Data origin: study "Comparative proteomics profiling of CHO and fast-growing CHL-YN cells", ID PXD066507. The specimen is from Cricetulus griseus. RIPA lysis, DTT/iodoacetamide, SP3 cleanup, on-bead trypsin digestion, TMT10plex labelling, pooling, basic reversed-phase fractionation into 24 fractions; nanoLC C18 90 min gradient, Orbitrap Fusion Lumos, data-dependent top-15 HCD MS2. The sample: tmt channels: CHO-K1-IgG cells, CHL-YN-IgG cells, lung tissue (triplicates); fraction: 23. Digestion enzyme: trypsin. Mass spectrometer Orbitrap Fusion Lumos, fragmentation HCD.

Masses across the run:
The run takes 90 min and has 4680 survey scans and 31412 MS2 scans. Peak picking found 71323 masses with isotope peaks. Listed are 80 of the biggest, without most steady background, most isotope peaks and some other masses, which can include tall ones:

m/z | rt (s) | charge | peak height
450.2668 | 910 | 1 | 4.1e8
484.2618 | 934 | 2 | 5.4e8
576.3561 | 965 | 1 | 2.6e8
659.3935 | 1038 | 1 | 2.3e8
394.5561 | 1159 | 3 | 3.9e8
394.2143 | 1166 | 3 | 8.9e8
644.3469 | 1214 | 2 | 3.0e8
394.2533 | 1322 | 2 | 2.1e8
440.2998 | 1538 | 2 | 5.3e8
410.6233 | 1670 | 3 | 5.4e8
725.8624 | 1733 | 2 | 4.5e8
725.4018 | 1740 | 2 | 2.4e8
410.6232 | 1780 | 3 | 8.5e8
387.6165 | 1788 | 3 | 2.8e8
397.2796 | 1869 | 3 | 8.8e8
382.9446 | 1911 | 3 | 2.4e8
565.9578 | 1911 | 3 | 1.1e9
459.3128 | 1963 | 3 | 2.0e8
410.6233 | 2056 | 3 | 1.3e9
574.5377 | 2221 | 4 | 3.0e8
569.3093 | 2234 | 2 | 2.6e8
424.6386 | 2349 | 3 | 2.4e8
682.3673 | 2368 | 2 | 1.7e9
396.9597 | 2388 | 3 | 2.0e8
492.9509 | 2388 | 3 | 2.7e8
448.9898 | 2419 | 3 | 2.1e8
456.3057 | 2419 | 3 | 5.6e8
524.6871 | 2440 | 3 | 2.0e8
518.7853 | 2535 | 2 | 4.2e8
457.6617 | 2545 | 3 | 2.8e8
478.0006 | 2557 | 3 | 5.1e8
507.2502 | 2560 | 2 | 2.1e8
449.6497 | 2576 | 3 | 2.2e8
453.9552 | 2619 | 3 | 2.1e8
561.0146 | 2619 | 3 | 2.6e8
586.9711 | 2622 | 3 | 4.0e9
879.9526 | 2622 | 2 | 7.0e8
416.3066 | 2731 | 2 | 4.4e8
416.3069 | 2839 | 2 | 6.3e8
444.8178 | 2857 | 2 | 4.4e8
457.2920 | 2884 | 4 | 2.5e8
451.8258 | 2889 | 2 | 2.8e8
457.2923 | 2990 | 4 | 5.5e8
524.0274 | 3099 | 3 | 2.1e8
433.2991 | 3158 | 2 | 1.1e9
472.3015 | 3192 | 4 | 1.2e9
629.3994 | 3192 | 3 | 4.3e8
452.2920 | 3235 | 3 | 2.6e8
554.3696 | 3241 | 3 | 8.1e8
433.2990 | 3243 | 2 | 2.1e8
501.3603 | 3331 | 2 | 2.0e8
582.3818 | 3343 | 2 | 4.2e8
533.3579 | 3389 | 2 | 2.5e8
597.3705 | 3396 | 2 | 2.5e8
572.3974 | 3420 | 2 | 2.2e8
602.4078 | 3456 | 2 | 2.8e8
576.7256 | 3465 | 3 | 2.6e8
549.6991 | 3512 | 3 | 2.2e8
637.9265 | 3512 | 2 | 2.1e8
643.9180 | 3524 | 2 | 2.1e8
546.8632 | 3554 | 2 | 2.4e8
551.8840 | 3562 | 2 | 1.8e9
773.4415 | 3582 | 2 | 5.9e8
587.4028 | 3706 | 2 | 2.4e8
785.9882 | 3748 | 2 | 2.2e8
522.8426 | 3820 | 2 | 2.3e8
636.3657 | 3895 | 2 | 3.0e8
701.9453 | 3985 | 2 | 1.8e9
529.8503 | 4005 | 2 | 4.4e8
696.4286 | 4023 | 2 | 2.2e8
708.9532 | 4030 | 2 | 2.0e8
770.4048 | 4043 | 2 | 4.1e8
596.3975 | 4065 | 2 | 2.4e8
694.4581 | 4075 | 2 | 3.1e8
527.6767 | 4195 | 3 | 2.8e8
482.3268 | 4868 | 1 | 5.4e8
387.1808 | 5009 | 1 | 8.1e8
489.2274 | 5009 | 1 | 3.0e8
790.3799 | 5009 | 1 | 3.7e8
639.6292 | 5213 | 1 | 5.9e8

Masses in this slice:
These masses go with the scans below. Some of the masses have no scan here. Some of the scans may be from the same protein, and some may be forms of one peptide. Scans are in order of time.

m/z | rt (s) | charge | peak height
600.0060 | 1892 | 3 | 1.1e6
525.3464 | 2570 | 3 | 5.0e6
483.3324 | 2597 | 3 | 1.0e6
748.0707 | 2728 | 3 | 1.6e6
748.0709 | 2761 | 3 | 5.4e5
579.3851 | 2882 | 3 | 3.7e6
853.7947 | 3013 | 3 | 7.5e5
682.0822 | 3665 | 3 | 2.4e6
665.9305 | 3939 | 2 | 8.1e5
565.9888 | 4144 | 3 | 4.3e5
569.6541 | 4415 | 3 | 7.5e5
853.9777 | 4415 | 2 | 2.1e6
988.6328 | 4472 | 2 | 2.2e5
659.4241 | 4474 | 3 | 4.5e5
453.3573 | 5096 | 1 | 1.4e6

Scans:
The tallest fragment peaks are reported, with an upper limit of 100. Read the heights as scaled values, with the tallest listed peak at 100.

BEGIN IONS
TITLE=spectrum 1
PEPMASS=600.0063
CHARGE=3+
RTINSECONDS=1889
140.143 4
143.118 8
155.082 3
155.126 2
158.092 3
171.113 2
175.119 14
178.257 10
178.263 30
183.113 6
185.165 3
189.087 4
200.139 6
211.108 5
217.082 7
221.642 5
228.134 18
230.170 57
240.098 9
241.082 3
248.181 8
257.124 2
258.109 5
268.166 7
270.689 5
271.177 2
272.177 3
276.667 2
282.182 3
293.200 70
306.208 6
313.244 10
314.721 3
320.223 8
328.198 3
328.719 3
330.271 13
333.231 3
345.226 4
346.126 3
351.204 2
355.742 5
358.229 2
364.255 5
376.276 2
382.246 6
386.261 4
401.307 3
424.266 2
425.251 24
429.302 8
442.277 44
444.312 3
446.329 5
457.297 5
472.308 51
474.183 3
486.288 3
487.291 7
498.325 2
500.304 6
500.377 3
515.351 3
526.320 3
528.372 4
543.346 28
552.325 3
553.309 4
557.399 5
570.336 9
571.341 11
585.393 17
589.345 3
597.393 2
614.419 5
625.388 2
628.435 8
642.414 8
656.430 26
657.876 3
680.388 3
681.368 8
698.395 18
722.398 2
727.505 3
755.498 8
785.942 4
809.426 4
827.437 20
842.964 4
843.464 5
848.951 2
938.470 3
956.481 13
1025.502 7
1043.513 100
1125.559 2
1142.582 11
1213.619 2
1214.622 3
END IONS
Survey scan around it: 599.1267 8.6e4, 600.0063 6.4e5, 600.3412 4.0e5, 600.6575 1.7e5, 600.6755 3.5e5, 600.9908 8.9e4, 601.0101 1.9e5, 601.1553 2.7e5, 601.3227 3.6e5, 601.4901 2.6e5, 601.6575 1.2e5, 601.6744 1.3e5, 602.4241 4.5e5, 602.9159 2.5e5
Candidate peptides:
1) INK(tmt)AVSEEQQPGLR	0.99
From: ATP-binding cassette sub-family F member 1 (Abcf1, A0A9J7J6T0)
Fragment annotation: 143.118 (AV-CO internal) | 155.082 (PG internal) | 158.092 (y1-NH3+) | 171.113 (AV internal) | 175.119 (y1+) | 189.087 (SE-CO internal) | 200.139 (a2+) | 211.108 (b2-NH3+) | 217.082 (SE internal) | 221.642 (y4++) | 228.134 (b2+) | 230.170 (tag ion) | 240.098 (EQ-H2O internal) | 257.124 (QQ internal) | 258.109 (EQ internal) | 268.166 (PGL internal) | 271.177 (y2-NH3+) | 293.200 (b3++) | 328.198 (y3-NH3+) | 328.719 (b4++) | 345.226 (y3+) | 346.126 (SEE internal) | 401.307 (K(tmt)A-CO internal) | 424.266 (y4-H2O+) | 425.251 (y4-NH3+) | 429.302 (K(tmt)A internal) | 442.277 (y4+) | 444.312 (NK(tmt)-CO internal) | 472.308 (NK(tmt) internal) | 474.183 (SEEQ internal) | 486.288 (b7++) | 528.372 (K(tmt)AV internal) | 543.346 (NK(tmt)A internal) | 553.309 (y5-NH3+) | 557.399 (a3+) | 570.336 (y5+) | 585.393 (b3+) | 628.435 (a4+) | 642.414 (NK(tmt)AV internal) | 656.430 (b4+) | 681.368 (y6-NH3+) | 698.395 (y6+) | 727.505 (a5+) | 755.498 (b5+) | 785.942 (y12++) | 809.426 (y7-H2O+) | 827.437 (y7+) | 842.964 (y13++) | 843.464 (y13++ 13C) | 938.470 (y8-H2O+) | 956.481 (y8+) | 1025.502 (y9-H2O+) | 1043.513 (y9+) | 1125.559 (y10-NH3+) | 1142.582 (y10+) | 1213.619 (y11+) | 1214.622 (y11+ 13C)

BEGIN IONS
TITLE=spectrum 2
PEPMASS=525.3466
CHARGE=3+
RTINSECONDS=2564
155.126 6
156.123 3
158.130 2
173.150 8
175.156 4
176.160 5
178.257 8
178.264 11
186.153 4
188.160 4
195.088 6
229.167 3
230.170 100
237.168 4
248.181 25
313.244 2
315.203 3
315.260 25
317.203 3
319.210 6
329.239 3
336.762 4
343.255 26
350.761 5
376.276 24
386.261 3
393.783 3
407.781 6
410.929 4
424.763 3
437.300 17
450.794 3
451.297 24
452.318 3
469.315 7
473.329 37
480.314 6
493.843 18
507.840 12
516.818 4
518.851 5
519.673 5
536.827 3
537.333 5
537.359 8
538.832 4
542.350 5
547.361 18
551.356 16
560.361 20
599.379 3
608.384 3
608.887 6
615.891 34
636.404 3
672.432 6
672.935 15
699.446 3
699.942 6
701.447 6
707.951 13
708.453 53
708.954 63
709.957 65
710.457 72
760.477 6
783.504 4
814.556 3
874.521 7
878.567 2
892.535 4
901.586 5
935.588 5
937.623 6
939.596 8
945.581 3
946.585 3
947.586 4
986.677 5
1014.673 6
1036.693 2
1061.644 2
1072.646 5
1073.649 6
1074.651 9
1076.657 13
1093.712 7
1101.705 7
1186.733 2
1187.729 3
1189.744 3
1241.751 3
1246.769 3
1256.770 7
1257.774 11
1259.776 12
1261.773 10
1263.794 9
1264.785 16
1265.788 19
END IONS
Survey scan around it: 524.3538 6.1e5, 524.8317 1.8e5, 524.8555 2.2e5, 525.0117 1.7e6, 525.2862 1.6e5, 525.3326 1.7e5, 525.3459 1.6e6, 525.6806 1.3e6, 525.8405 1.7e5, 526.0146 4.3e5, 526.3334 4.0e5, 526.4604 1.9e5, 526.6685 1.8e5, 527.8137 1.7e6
Candidate peptides:
1) (tmt)-IK(tmt)NSLSPK(tmt)	0.90
From: Copine-3 (Cpne3, G3I9G3)
Fragment annotation: 230.170 (tag ion) | 237.168 (y2++) | 315.260 (a1+) | 343.255 (b1+) | 350.761 (b2++) | 376.276 (y1+) | 407.781 (b3++) | 451.297 (b4++) | 473.329 (y2+) | 507.840 (b5++) | 519.673 (parent-NH3+++) | 542.350 (y3-H2O+) | 551.356 (b6++) | 560.361 (y3+) | 760.477 (y5+) | 814.556 (b3+) | 874.521 (y6+) | 901.586 (b4+) | 986.677 (a5+) | 1014.673 (b5+) | 1101.705 (b6+)

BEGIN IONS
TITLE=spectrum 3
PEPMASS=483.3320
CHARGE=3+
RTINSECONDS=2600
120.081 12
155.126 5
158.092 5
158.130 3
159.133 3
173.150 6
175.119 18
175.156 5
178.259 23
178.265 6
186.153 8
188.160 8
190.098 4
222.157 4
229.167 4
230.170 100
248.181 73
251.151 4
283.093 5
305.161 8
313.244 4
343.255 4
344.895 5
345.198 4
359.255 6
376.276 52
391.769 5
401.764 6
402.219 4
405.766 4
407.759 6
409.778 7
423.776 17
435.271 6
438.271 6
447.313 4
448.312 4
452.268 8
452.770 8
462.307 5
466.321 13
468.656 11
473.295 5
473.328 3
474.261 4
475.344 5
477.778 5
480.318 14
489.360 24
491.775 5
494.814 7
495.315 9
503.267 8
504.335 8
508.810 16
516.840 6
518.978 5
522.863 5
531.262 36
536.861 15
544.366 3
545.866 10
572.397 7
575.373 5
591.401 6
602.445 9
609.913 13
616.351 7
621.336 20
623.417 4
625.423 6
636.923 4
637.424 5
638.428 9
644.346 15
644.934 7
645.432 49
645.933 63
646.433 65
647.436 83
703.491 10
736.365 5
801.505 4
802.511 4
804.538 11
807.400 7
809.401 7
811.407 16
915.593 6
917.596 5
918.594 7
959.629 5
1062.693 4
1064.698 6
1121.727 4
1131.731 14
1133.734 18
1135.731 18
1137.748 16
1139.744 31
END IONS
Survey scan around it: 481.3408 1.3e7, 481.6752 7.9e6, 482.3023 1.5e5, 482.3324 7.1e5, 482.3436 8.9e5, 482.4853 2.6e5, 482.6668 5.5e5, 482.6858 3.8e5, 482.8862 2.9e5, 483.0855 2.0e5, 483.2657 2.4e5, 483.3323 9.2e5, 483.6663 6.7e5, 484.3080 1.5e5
Candidate peptides:
1) (tmt)-GK(tmt)TTLLK(tmt)	0.75
2) (tmt)-GK(tmt)TTILK(tmt)	0.15
I/L variants: identical fragment masses.
From: ATP-binding cassette sub-family F member 1 (Abcf1, A0A9J7J6T0)
Fragment annotation (first sequence): 230.170 (tag ion) | 376.276 (y1+) | 423.776 (b4++) | 480.318 (b5++) | 489.360 (y2+) | 536.861 (b6++) | 572.397 (y6-H2O++) | 602.445 (y3+) | 703.491 (y4+) | 804.538 (y5+) | 959.629 (b5+)

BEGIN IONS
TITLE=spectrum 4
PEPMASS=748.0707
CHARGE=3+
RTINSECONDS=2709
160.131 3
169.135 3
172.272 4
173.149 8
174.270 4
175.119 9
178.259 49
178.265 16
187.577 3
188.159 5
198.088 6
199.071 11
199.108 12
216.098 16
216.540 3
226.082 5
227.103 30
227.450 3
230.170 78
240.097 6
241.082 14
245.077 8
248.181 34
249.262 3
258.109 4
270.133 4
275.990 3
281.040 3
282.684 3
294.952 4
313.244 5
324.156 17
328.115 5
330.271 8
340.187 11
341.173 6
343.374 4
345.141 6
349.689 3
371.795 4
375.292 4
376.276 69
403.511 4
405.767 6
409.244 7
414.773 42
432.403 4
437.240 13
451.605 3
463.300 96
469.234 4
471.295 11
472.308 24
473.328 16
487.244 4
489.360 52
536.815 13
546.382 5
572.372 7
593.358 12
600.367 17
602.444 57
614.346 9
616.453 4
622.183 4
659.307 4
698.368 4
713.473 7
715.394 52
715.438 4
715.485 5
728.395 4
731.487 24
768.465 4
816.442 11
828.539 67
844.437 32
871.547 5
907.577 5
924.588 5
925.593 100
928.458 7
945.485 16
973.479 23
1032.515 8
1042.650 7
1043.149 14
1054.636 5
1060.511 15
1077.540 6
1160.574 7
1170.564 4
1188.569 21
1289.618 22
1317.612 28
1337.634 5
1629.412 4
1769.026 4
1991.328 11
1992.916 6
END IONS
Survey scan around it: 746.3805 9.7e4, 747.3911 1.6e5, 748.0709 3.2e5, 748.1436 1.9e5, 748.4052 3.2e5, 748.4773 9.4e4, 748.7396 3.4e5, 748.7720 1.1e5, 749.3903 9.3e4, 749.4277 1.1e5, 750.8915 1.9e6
Candidate peptides:
1) K(tmt)NQDEESQEPPELLK(tmt)	0.99
From: ATP-binding cassette sub-family F member 1 (Abcf1, A0A9J7J6T0)
Fragment annotation: 198.088 (SQ-H2O internal) | 199.108 (EP-CO internal) | 216.098 (SQ internal) | 227.103 (EP internal) | 230.170 (tag ion) | 240.097 (QE-H2O internal) | 245.077 (DE internal) | 258.109 (QE internal) | 324.156 (EPP internal) | 330.271 (a1+) | 340.187 (PEL internal) | 345.141 (ESQ internal) | 349.689 (b4-NH3++) | 376.276 (y1+) | 405.767 (y5-H2O++) | 414.773 (y5++) | 437.240 (PPEL internal) | 463.300 (y6++) | 472.308 (b2+) | 487.244 (b6++) | 489.360 (y2+) | 572.372 (a3+) | 600.367 (b3+) | 602.444 (y3+) | 659.307 (b9++) | 698.368 (b4-NH3+) | 713.473 (y4-H2O+) | 715.394 (b4+) | 731.487 (y4+) | 816.442 (a5+) | 828.539 (y5+) | 844.437 (b5+) | 907.577 (y6-H2O+) | 925.593 (y6+) | 945.485 (a6+) | 973.479 (b6+) | 1032.515 (a7+) | 1054.636 (y7+) | 1060.511 (b7+) | 1160.574 (a8+) | 1170.564 (b8-H2O+) | 1188.569 (b8+) | 1289.618 (a9+) | 1317.612 (b9+)

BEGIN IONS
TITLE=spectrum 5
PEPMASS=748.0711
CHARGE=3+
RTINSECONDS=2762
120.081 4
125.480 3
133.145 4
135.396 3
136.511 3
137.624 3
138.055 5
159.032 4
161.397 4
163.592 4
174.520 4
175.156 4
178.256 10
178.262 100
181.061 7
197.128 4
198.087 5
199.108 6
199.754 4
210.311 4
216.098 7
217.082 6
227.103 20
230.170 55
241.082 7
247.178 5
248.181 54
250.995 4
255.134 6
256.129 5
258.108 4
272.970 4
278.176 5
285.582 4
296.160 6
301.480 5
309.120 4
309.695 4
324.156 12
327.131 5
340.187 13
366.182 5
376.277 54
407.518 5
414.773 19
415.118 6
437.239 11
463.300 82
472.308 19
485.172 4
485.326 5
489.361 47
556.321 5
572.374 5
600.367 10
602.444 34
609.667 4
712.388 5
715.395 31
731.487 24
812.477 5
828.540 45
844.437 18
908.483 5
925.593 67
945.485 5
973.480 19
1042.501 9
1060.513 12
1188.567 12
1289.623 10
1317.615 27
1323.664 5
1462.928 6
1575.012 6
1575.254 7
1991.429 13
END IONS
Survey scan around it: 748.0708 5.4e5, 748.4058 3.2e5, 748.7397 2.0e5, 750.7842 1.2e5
The same precursor as scan 4. The peaks in common include scan 4's y1+, y2+, y3+, y4+, y5+, y5++, y6+ and y6++.
Candidate peptides:
1) K(tmt)NQDEESQEPPELLK(tmt)	0.99
From: ATP-binding cassette sub-family F member 1 (Abcf1, A0A9J7J6T0)
Fragment annotation: 198.087 (SQ-H2O internal) | 199.108 (EP-CO internal) | 216.098 (SQ internal) | 217.082 (ES internal) | 227.103 (EP internal) | 230.170 (tag ion) | 258.108 (QE internal) | 324.156 (EPP internal) | 340.187 (PEL internal) | 376.277 (y1+) | 414.773 (y5++) | 437.239 (PPEL internal) | 463.300 (y6++) | 472.308 (b2+) | 489.361 (y2+) | 572.374 (a3+) | 600.367 (b3+) | 602.444 (y3+) | 715.395 (b4+) | 731.487 (y4+) | 828.540 (y5+) | 844.437 (b5+) | 925.593 (y6+) | 945.485 (a6+) | 973.480 (b6+) | 1042.501 (b7-H2O+) | 1060.513 (b7+) | 1188.567 (b8+) | 1289.623 (a9+) | 1317.615 (b9+)

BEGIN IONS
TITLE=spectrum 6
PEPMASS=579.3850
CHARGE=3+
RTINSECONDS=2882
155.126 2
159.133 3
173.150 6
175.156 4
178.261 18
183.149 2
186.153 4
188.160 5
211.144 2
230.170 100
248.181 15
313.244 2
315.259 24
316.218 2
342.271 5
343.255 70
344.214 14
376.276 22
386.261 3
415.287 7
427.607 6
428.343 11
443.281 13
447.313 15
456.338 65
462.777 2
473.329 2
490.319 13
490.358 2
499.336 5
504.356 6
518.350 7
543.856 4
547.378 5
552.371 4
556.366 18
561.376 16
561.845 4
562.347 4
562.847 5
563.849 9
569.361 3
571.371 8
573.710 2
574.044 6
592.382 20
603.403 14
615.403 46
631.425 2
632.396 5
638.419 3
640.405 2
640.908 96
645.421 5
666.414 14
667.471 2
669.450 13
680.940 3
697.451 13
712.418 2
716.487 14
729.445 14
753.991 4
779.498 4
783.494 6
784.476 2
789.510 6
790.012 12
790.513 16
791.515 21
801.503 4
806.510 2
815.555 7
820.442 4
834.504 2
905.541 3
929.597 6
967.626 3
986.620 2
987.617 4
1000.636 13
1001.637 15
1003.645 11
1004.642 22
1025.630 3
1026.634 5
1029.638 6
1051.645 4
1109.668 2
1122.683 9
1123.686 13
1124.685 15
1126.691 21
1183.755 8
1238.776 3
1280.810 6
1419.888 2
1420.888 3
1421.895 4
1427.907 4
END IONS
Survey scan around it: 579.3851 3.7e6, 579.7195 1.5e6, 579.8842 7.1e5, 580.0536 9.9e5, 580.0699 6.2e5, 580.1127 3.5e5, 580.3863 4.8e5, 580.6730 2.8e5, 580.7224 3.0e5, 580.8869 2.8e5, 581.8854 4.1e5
Candidate peptides:
1) (tmt)-LLPPK(tmt)NPAAK(tmt)	0.99
From: Copine-3 (Cpne3, G3I9G3)
Fragment annotation: 183.149 (LP-CO internal) | 211.144 (LP internal) | 230.170 (tag ion) | 315.259 (a1+) | 343.255 (b1+) | 376.276 (y1+) | 427.607 (y8+++) | 428.343 (a2+) | 447.313 (y2+) | 456.338 (b2+) | 504.356 (b5++) | 518.350 (y3+) | 543.856 (y6++) | 552.371 (b6-H2O++) | 561.376 (b6++) | 569.361 (PK(tmt)N internal) | 573.710 (parent-NH3+++) | 592.382 (y7++) | 615.403 (y4+) | 632.396 (y8-NH3++) | 640.908 (y8++) | 645.421 (b8++) | 666.414 (PPK(tmt)N internal) | 680.940 (b9++) | 697.451 (y9++) | 712.418 (y5-NH3+) | 729.445 (y5+) | 834.504 (PPK(tmt)NPA internal) | 1183.755 (y7+) | 1280.810 (y8+)

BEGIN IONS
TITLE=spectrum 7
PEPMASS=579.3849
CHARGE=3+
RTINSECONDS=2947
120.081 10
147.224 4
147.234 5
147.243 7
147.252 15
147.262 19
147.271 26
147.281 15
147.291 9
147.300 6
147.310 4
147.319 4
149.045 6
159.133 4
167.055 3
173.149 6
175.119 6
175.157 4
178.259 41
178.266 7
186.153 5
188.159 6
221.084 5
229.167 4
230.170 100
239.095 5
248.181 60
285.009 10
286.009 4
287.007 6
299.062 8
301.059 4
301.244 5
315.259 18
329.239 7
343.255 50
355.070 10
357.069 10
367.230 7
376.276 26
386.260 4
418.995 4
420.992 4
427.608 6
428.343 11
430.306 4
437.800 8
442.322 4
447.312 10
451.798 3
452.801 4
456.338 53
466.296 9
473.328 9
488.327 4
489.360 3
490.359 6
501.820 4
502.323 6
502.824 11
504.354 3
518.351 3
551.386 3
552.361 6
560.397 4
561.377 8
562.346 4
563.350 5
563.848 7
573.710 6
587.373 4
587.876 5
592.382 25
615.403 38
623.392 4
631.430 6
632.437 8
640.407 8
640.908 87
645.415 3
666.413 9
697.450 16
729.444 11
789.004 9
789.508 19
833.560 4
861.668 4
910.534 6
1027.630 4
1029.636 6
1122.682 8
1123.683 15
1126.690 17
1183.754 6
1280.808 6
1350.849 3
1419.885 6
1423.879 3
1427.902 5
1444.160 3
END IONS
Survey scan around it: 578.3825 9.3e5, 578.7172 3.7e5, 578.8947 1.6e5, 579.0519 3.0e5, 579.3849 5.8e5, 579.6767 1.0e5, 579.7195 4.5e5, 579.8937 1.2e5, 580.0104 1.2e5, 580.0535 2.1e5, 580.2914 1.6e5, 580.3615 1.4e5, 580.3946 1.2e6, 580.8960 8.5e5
Same precursor as scan 6. Shared peaks include that scan's y4+, y5+, y7+, y7++, y8+, y8++, y8+++ and y9++.
Candidate peptides:
1) (tmt)-LLPPK(tmt)NPAAK(tmt)	0.99
From: Copine-3 (Cpne3, G3I9G3)
Fragment annotation: 230.170 (tag ion) | 315.259 (a1+) | 343.255 (b1+) | 376.276 (y1+) | 427.608 (y8+++) | 428.343 (a2+) | 447.312 (y2+) | 456.338 (b2+) | 504.354 (b5++) | 518.351 (y3+) | 561.377 (b6++) | 573.710 (parent-NH3+++) | 592.382 (y7++) | 615.403 (y4+) | 632.437 (b4-H2O+) | 640.908 (y8++) | 645.415 (b8++) | 666.413 (PPK(tmt)N internal) | 697.450 (y9++) | 729.444 (y5+) | 1183.754 (y7+) | 1280.808 (y8+)

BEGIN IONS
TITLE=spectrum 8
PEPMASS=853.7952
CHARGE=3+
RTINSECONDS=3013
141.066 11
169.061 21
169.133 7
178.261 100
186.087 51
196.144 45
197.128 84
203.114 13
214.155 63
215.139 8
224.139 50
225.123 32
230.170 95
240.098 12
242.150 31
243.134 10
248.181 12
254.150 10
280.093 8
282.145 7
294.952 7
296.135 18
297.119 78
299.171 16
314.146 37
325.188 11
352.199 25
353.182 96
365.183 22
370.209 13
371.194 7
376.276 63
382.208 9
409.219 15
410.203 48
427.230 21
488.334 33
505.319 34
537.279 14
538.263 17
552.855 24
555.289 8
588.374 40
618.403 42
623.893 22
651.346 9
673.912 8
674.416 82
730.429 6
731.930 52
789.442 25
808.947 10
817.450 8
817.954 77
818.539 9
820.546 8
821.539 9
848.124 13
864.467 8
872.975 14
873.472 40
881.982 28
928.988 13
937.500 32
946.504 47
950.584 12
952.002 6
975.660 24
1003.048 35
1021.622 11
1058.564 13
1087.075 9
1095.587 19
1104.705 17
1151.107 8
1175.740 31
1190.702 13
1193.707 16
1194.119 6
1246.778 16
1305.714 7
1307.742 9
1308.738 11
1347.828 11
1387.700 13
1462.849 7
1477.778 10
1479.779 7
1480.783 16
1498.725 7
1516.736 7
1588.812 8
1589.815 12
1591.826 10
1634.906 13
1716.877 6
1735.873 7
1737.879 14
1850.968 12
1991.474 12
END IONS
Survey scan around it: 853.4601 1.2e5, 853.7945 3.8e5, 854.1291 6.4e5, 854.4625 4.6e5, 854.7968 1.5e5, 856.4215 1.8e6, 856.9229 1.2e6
Candidate peptides:
1) QLQGQLEQGDDTAAEK(tmt)LEK(tmt)	0.99
From: ATP-binding cassette sub-family F member 1 (Abcf1, A0A9J7J6T0)
Fragment annotation: 186.087 (QG internal) | 214.155 (a2+) | 215.139 (LE-CO internal) | 224.139 (b2-H2O+) | 225.123 (b2-NH3+) | 230.170 (tag ion) | 242.150 (b2+) | 243.134 (LE internal) | 299.171 (LQG internal) | 314.146 (QGQ internal) | 352.199 (b3-H2O+) | 353.182 (b3-NH3+) | 370.209 (b3+) | 371.194 (QLE internal) | 376.276 (y1+) | 409.219 (b4-H2O+) | 410.203 (b4-NH3+) | 427.230 (b4+) | 488.334 (y4++) | 505.319 (y2+) | 537.279 (b5-H2O+) | 538.263 (b5-NH3+) | 552.855 (y5++) | 555.289 (b5+) | 588.374 (y6++) | 618.403 (y3+) | 623.893 (y7++) | 651.346 (b6-NH3+) | 674.416 (y8++) | 731.930 (y9++) | 789.442 (y10++) | 808.947 (y11-H2O++) | 817.954 (y11++) | 848.124 (parent-NH3+++) | 872.975 (y12-H2O++) | 873.472 (y12-NH3++) | 881.982 (y12++) | 937.500 (y13-H2O++) | 946.504 (y13++) | 975.660 (y4+) | 1003.048 (y14++) | 1058.564 (y15-NH3++) | 1087.075 (y16-NH3++) | 1095.587 (y16++) | 1104.705 (y5+) | 1151.107 (y17-NH3++) | 1175.740 (y6+) | 1246.778 (y7+) | 1347.828 (y8+) | 1462.849 (y9+) | 1634.906 (y11+)

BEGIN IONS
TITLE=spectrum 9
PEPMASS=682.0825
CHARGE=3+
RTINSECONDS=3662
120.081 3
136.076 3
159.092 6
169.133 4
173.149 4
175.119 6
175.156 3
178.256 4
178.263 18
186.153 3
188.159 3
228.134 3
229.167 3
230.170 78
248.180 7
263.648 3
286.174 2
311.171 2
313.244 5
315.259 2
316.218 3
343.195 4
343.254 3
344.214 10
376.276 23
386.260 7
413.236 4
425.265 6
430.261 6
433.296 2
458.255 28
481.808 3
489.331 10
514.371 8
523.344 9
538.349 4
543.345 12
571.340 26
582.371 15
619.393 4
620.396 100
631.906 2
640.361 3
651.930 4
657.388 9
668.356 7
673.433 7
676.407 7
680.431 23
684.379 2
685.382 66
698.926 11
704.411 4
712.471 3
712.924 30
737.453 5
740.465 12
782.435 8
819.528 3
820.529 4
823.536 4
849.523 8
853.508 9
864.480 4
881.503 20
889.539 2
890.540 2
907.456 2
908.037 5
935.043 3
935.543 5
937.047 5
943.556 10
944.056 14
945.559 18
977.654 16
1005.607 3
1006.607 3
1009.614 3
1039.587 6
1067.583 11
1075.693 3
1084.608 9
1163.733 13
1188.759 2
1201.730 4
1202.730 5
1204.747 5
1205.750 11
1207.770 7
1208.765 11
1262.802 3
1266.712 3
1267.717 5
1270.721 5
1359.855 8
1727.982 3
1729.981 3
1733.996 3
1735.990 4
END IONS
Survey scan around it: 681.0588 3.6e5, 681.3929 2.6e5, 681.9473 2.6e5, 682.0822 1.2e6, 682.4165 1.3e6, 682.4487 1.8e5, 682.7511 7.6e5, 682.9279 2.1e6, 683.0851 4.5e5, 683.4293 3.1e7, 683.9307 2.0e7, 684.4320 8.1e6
Candidate peptides:
1) (tmt)-NNLNPVWK(tmt)PFK(tmt)	0.99
From: Copine-3 (Cpne3, G3I9G3)
Fragment annotation: 120.081 (imm. F) | 159.092 (imm. W) | 228.134 (NL internal) | 230.170 (tag ion) | 311.171 (NPV internal) | 316.218 (a1+) | 344.214 (b1+) | 376.276 (y1+) | 430.261 (a2+) | 458.255 (b2+) | 489.331 (y4++) | 523.344 (y2+) | 543.345 (a3+) | 571.340 (b3+) | 582.371 (y5++) | 620.396 (y3+) | 631.906 (y6++) | 657.388 (a4+) | 668.356 (b4-NH3+) | 676.407 (parent-NH3+++) | 680.431 (y7++) | 685.382 (b4+) | 704.411 (b8-NH3++) | 712.924 (b8++) | 737.453 (y8++) | 740.465 (PVWK(tmt) internal) | 782.435 (b5+) | 853.508 (a6+) | 864.480 (b6-NH3+) | 881.503 (b6+) | 977.654 (y4+) | 1039.587 (a7+) | 1067.583 (b7+) | 1163.733 (y5+) | 1262.802 (y6+) | 1359.855 (y7+)

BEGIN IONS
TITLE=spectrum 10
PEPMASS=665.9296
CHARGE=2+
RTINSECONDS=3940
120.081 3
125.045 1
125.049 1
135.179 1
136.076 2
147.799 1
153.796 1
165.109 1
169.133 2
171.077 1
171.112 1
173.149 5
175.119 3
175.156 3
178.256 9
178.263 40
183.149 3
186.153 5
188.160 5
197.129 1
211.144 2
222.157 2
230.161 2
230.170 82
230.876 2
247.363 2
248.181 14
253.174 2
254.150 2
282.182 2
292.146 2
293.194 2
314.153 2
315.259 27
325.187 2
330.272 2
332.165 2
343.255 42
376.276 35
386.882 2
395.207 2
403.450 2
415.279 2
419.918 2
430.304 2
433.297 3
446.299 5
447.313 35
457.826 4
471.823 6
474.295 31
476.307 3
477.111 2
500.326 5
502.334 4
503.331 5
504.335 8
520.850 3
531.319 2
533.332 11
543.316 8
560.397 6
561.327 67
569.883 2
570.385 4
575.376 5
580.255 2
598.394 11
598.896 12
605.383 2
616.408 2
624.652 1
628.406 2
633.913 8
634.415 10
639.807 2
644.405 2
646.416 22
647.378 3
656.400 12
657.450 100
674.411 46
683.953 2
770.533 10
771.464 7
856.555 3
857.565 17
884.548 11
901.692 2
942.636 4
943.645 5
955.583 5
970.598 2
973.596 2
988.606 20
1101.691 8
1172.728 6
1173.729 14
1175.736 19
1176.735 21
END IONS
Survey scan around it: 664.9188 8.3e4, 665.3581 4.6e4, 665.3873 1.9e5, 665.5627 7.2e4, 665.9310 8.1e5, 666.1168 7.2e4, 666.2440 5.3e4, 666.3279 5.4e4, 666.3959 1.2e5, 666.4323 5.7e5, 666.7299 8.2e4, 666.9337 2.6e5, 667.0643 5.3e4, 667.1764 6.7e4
Candidate peptides:
1) (tmt)-LMSLPIAK(tmt)	0.99
From: Bombesin receptor-activated protein C6orf89 homolog isoform X1 (C1H6orf89, A0A9J7JAN4)
Fragment annotation: 183.149 (LP-CO internal) | 211.144 (LP internal) | 230.170 (tag ion) | 282.182 (PIA internal) | 314.153 (MSL-H2O internal) | 315.259 (a1+) | 332.165 (MSL internal) | 343.255 (b1+) | 376.276 (y1+) | 446.299 (a2+) | 447.313 (y2+) | 474.295 (b2+) | 533.332 (a3+) | 543.316 (b3-H2O+) | 560.397 (y3+) | 561.327 (b3+) | 646.416 (a4+) | 656.400 (b4-H2O+) | 657.450 (y4+) | 674.411 (b4+) | 770.533 (y5+) | 771.464 (b5+) | 856.555 (a6+) | 857.565 (y6+) | 884.548 (b6+) | 955.583 (b7+) | 970.598 (y7-H2O+) | 988.606 (y7+)

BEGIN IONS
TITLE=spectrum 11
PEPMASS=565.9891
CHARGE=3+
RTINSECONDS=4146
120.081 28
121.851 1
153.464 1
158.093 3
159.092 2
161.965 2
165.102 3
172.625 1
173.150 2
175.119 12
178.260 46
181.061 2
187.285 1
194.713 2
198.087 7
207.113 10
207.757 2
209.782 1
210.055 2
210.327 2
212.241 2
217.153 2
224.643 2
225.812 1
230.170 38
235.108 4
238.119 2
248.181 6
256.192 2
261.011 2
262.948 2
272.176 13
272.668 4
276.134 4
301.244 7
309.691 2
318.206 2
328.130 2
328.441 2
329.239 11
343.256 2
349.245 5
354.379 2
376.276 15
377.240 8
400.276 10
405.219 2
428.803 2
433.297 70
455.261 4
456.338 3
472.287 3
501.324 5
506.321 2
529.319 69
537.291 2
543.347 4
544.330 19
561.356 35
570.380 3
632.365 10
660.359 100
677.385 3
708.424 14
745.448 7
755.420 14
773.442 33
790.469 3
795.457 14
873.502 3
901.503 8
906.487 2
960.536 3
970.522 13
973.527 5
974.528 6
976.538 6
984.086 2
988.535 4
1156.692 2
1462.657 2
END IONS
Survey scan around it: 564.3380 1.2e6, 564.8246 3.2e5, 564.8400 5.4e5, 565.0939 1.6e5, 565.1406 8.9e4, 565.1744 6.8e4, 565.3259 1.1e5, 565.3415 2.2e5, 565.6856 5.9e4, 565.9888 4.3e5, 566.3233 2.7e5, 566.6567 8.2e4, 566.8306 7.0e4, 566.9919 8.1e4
Candidate peptides:
1) (tmt)-VAEMLQSFQGK(tmt)	0.99
From: NADH-ubiquinone oxidoreductase 75 kDa subunit, mitochondrial (Ndufs1, G3HDL7)
Fragment annotation: 120.081 (imm. F) | 207.113 (SF-CO internal) | 217.153 (y2++) | 230.170 (tag ion) | 235.108 (SF internal) | 272.668 (y3-NH3++) | 276.134 (FQ internal) | 301.244 (a1+) | 329.239 (b1+) | 376.276 (y1+) | 400.276 (b2+) | 433.297 (y2+) | 501.324 (a3+) | 529.319 (b3+) | 543.347 (y3-H2O+) | 544.330 (y3-NH3+) | 561.356 (y3+) | 632.365 (a4+) | 660.359 (b4+) | 708.424 (y4+) | 745.448 (a5+) | 773.442 (b5+) | 795.457 (y5+) | 873.502 (a6+) | 901.503 (b6+) | 906.487 (y6-NH3+) | 960.536 (a7+) | 970.522 (b7-H2O+) | 988.535 (b7+)

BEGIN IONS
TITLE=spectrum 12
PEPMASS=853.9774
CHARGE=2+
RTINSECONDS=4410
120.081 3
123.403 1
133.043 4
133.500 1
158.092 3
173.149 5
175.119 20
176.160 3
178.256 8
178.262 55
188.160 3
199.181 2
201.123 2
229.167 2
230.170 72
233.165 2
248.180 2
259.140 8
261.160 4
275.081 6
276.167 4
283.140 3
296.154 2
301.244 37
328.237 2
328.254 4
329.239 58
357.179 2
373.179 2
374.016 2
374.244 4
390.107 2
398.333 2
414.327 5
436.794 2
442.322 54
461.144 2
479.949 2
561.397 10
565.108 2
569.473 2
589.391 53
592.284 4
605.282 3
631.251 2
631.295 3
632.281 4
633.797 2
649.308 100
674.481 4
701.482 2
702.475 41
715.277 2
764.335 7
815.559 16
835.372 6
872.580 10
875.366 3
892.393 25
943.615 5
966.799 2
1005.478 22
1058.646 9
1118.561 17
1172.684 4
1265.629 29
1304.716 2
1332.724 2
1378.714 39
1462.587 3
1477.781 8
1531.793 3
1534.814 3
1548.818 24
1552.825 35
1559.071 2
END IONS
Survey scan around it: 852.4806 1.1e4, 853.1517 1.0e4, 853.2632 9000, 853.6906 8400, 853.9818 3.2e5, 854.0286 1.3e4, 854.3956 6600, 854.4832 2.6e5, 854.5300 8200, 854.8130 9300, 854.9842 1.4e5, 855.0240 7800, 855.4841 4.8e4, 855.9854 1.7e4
Candidate peptides:
1) (tmt)-VLFLLGADGGC(cam)VTR	0.99
From: NADH-ubiquinone oxidoreductase 75 kDa subunit, mitochondrial (Ndufs1, G3HDL7)
Fragment annotation: 120.081 (imm. F) | 133.043 (imm. C(cam)) | 158.092 (y1-NH3+) | 175.119 (y1+) | 201.123 (VT internal) | 230.170 (tag ion) | 233.165 (LF-CO internal) | 259.140 (y2-NH3+) | 261.160 (LF internal) | 275.081 (GGC(cam) internal) | 276.167 (y2+) | 301.244 (a1+) | 329.239 (b1+) | 357.179 (LGAD internal) | 374.244 (LFL internal) | 390.107 (DGGC(cam) internal) | 414.327 (a2+) | 442.322 (b2+) | 561.397 (a3+) | 589.391 (b3+) | 592.284 (y5+) | 631.295 (y6-H2O+) | 632.281 (y6-NH3+) | 649.308 (y6+) | 674.481 (a4+) | 702.475 (b4+) | 764.335 (y7+) | 815.559 (b5+) | 835.372 (y8+) | 872.580 (b6+) | 875.366 (y9-NH3+) | 892.393 (y9+) | 943.615 (b7+) | 1005.478 (y10+) | 1058.646 (b8+) | 1118.561 (y11+) | 1172.684 (b10+) | 1265.629 (y12+) | 1304.716 (a11+) | 1332.724 (b11+) | 1378.714 (y13+)

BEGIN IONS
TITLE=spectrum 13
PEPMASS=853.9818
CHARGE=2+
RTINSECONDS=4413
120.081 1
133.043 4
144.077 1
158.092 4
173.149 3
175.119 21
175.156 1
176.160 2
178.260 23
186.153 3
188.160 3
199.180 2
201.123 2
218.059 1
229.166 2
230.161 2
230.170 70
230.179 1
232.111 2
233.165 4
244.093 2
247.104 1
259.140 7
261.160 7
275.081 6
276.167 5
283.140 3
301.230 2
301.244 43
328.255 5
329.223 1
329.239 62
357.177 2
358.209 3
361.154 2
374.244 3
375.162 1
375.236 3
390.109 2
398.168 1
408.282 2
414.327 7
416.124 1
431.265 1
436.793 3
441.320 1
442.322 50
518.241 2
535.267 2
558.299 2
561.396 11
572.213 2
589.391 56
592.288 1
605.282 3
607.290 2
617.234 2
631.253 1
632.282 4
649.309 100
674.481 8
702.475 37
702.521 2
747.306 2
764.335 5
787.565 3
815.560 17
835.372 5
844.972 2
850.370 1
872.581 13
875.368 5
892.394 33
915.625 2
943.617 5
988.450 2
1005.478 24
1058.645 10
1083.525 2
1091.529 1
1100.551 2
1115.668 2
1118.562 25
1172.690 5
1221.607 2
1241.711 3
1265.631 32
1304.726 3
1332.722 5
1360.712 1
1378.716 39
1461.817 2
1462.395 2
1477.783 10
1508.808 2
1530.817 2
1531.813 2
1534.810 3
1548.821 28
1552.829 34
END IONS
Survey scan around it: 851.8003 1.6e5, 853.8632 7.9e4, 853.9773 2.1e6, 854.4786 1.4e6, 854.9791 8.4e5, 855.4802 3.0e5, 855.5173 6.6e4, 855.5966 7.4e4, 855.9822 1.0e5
Same precursor as scan 12 and at about the same time. Shared peaks include that scan's y6+, y7+, y8+, y9+, y10+, y11+, y12+ and y13+.
Candidate peptides:
1) (tmt)-VLFLLGADGGC(cam)VTR	0.90
From: NADH-ubiquinone oxidoreductase 75 kDa subunit, mitochondrial (Ndufs1, G3HDL7)
Fragment annotation: 120.081 (imm. F) | 133.043 (imm. C(cam)) | 158.092 (y1-NH3+) | 175.119 (y1+) | 201.123 (VT internal) | 218.059 (GC(cam) internal) | 230.170 (tag ion) | 233.165 (LF-CO internal) | 244.093 (GAD internal) | 259.140 (y2-NH3+) | 261.160 (LF internal) | 275.081 (GGC(cam) internal) | 276.167 (y2+) | 301.244 (a1+) | 329.239 (b1+) | 357.177 (LGAD internal) | 358.209 (y3-NH3+) | 361.154 (C(cam)VT internal) | 374.244 (LFL internal) | 375.236 (y3+) | 390.109 (DGGC(cam) internal) | 414.327 (a2+) | 431.265 (FLLG internal) | 442.322 (b2+) | 518.241 (y4-NH3+) | 535.267 (y4+) | 561.396 (a3+) | 589.391 (b3+) | 592.288 (y5+) | 632.282 (y6-NH3+) | 649.309 (y6+) | 674.481 (a4+) | 702.475 (b4+) | 747.306 (y7-NH3+) | 764.335 (y7+) | 787.565 (a5+) | 815.560 (b5+) | 835.372 (y8+) | 844.972 (parent-H2O++) | 872.581 (b6+) | 875.368 (y9-NH3+) | 892.394 (y9+) | 915.625 (a7+) | 943.617 (b7+) | 988.450 (y10-NH3+) | 1005.478 (y10+) | 1058.645 (b8+) | 1100.551 (y11-H2O+) | 1115.668 (b9+) | 1118.562 (y11+) | 1172.690 (b10+) | 1265.631 (y12+) | 1304.726 (a11+) | 1332.722 (b11+) | 1360.712 (y13-H2O+) | 1378.716 (y13+)

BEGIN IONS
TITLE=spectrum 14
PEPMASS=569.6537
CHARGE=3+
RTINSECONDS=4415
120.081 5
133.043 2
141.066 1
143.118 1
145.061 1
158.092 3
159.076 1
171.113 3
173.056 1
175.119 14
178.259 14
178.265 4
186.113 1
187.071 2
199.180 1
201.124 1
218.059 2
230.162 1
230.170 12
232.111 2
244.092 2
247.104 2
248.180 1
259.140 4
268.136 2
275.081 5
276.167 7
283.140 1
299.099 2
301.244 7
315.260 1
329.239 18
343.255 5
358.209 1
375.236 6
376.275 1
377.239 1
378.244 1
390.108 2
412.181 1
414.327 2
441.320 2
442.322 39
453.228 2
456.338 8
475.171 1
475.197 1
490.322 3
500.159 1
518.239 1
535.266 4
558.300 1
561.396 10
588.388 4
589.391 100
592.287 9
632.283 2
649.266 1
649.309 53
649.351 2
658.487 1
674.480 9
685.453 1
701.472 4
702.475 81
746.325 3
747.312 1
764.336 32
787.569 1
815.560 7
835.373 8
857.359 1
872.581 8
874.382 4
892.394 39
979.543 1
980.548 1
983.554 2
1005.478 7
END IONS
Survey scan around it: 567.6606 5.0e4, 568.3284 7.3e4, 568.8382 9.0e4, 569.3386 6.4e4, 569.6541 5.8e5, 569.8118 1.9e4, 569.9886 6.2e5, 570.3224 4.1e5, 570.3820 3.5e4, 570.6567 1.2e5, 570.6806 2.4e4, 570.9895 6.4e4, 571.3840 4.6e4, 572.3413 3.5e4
Same neutral mass as scan 12, at another charge and at about the same time. Recurring here: that scan's y1+, y2+, y5+, y6+, y7+, y8+, y9+ and y10+.
Candidate peptides:
1) (tmt)-VLFLLGADGGC(cam)VTR	0.99
From: NADH-ubiquinone oxidoreductase 75 kDa subunit, mitochondrial (Ndufs1, G3HDL7)
Fragment annotation: 120.081 (imm. F) | 133.043 (imm. C(cam)) | 143.118 (LG-CO internal) | 145.061 (DG-CO internal) | 158.092 (y1-NH3+) | 159.076 (AD-CO internal) | 171.113 (LG internal) | 173.056 (DG internal) | 175.119 (y1+) | 187.071 (AD internal) | 201.124 (VT internal) | 218.059 (GC(cam) internal) | 230.170 (tag ion) | 244.092 (GAD internal) | 259.140 (y2-NH3+) | 268.136 (y4++) | 275.081 (GGC(cam) internal) | 276.167 (y2+) | 301.244 (a1+) | 329.239 (b1+) | 358.209 (y3-NH3+) | 375.236 (y3+) | 390.108 (DGGC(cam) internal) | 414.327 (a2+) | 442.322 (b2+) | 518.239 (y4-NH3+) | 535.266 (y4+) | 561.396 (a3+) | 589.391 (b3+) | 592.287 (y5+) | 632.283 (y6-NH3+) | 649.309 (y6+) | 674.480 (a4+) | 702.475 (b4+) | 746.325 (y7-H2O+) | 747.312 (y7-NH3+) | 764.336 (y7+) | 787.569 (a5+) | 815.560 (b5+) | 835.373 (y8+) | 872.581 (b6+) | 874.382 (y9-H2O+) | 892.394 (y9+) | 1005.478 (y10+)

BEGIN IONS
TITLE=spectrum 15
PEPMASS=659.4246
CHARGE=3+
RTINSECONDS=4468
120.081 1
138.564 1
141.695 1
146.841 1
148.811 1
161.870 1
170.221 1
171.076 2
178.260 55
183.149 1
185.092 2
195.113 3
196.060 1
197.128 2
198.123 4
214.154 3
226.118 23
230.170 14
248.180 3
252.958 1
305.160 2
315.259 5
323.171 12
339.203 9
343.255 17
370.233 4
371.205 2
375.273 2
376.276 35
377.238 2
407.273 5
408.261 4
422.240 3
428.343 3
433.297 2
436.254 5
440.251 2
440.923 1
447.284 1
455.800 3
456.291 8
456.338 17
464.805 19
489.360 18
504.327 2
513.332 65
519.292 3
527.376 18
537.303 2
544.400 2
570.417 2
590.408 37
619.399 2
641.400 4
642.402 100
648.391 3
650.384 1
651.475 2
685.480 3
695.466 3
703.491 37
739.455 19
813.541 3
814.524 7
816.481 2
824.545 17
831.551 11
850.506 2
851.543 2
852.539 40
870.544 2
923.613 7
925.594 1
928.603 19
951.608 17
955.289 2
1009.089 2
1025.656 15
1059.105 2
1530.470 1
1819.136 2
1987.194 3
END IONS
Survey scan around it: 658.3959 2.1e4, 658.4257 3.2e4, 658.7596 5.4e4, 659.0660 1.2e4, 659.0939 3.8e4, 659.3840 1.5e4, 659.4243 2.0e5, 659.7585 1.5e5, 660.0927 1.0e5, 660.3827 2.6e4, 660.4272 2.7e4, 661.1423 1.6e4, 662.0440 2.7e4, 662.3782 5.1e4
Candidate peptides:
1) (tmt)-LLADPLVPPQLTIK(tmt)	0.99
From: NADH-ubiquinone oxidoreductase 75 kDa subunit, mitochondrial (Ndufs1, G3HDL7)
Fragment annotation: 195.113 (PP internal) | 197.128 (VP internal) | 198.123 (PQ-CO internal) | 226.118 (PQ internal) | 230.170 (tag ion) | 315.259 (a1+) | 323.171 (PPQ internal) | 339.203 (PQL internal) | 343.255 (b1+) | 376.276 (y1+) | 407.273 (y5-H2O++) | 422.240 (VPPQ internal) | 428.343 (a2+) | 436.254 (PPQL internal) | 440.251 (PQLT internal) | 455.800 (y6-H2O++) | 456.291 (y6-NH3++) | 456.338 (b2+) | 464.805 (y6++) | 489.360 (y2+) | 504.327 (y7-H2O++) | 513.332 (y7++) | 527.376 (b3+) | 537.303 (PPQLT internal) | 590.408 (y3+) | 642.402 (b4+) | 650.384 (PPQLTI internal) | 685.480 (y4-H2O+) | 703.491 (y4+) | 739.455 (b5+) | 813.541 (y5-H2O+) | 814.524 (y5-NH3+) | 824.545 (a6+) | 831.551 (y5+) | 852.539 (b6+) | 923.613 (a7+) | 928.603 (y6+) | 951.608 (b7+) | 1025.656 (y7+)

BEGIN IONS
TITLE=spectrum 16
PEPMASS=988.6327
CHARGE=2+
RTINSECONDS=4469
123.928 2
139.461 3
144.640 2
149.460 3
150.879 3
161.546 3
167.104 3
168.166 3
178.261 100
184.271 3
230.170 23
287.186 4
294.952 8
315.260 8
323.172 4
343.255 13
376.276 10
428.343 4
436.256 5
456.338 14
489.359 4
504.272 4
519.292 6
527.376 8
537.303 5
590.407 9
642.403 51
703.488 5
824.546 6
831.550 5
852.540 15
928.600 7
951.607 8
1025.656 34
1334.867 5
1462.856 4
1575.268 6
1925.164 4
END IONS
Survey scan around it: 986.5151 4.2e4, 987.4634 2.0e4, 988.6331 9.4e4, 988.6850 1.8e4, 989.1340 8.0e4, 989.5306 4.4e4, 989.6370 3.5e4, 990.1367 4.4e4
The same neutral mass as scan 15, in a different charge state and at about the same time. Shared peaks include scan 15's b7+, y1+, y2+, y3+, y4+, y5+, y6+ and y7+.
Candidate peptides:
1) (tmt)-LLADPLVPPQLTIK(tmt)	0.99
From: NADH-ubiquinone oxidoreductase 75 kDa subunit, mitochondrial (Ndufs1, G3HDL7)
Fragment annotation: 230.170 (tag ion) | 315.260 (a1+) | 323.172 (PPQ internal) | 343.255 (b1+) | 376.276 (y1+) | 428.343 (a2+) | 436.256 (PPQL internal) | 456.338 (b2+) | 489.359 (y2+) | 527.376 (b3+) | 537.303 (PPQLT internal) | 590.407 (y3+) | 642.403 (b4+) | 703.488 (y4+) | 824.546 (a6+) | 831.550 (y5+) | 852.540 (b6+) | 928.600 (y6+) | 951.607 (b7+) | 1025.656 (y7+) | 1334.867 (y10+)

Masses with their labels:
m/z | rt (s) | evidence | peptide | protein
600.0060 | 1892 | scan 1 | INK(tmt)AVSEEQQPGLR | Abcf1
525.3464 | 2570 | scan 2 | (tmt)-IK(tmt)NSLSPK(tmt) | Cpne3
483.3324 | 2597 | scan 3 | (tmt)-GK(tmt)TTLLK(tmt) (I or L uncertain) | Abcf1
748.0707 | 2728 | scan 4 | K(tmt)NQDEESQEPPELLK(tmt) | Abcf1
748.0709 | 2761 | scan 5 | K(tmt)NQDEESQEPPELLK(tmt) | Abcf1
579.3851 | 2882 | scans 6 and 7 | (tmt)-LLPPK(tmt)NPAAK(tmt) | Cpne3
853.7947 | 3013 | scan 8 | QLQGQLEQGDDTAAEK(tmt)LEK(tmt) | Abcf1
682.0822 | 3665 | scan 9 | (tmt)-NNLNPVWK(tmt)PFK(tmt) | Cpne3
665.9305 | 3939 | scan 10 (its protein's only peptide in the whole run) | (tmt)-LMSLPIAK(tmt) | C1H6orf89 (rests on one peptide)
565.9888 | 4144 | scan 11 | (tmt)-VAEMLQSFQGK(tmt) | Ndufs1
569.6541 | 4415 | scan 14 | (tmt)-VLFLLGADGGC(cam)VTR | Ndufs1
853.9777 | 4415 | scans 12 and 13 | (tmt)-VLFLLGADGGC(cam)VTR | Ndufs1
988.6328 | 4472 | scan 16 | (tmt)-LLADPLVPPQLTIK(tmt) | Ndufs1
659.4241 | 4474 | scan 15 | (tmt)-LLADPLVPPQLTIK(tmt) | Ndufs1
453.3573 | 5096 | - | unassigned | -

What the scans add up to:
- Scans 1, 3, 4, 5 and 8: 4 peptides of ATP-binding cassette sub-family F member 1 (Abcf1, A0A9J7J6T0). These scans cover residues 163-176, 339-345, 394-412 and 587-601 of its 843 residues.
- Scans 2, 6, 7 and 9: 3 peptides of Copine-3 (Cpne3, G3I9G3). These scans cover residues 51-58, 185-195 and 524-533 of its 533 residues.
- Scans 11, 12, 13, 14, 15 and 16: 3 peptides of NADH-ubiquinone oxidoreductase 75 kDa subunit, mitochondrial (Ndufs1, G3HDL7). These scans cover residues 326-336, 544-557 and 679-692 of its 727 residues.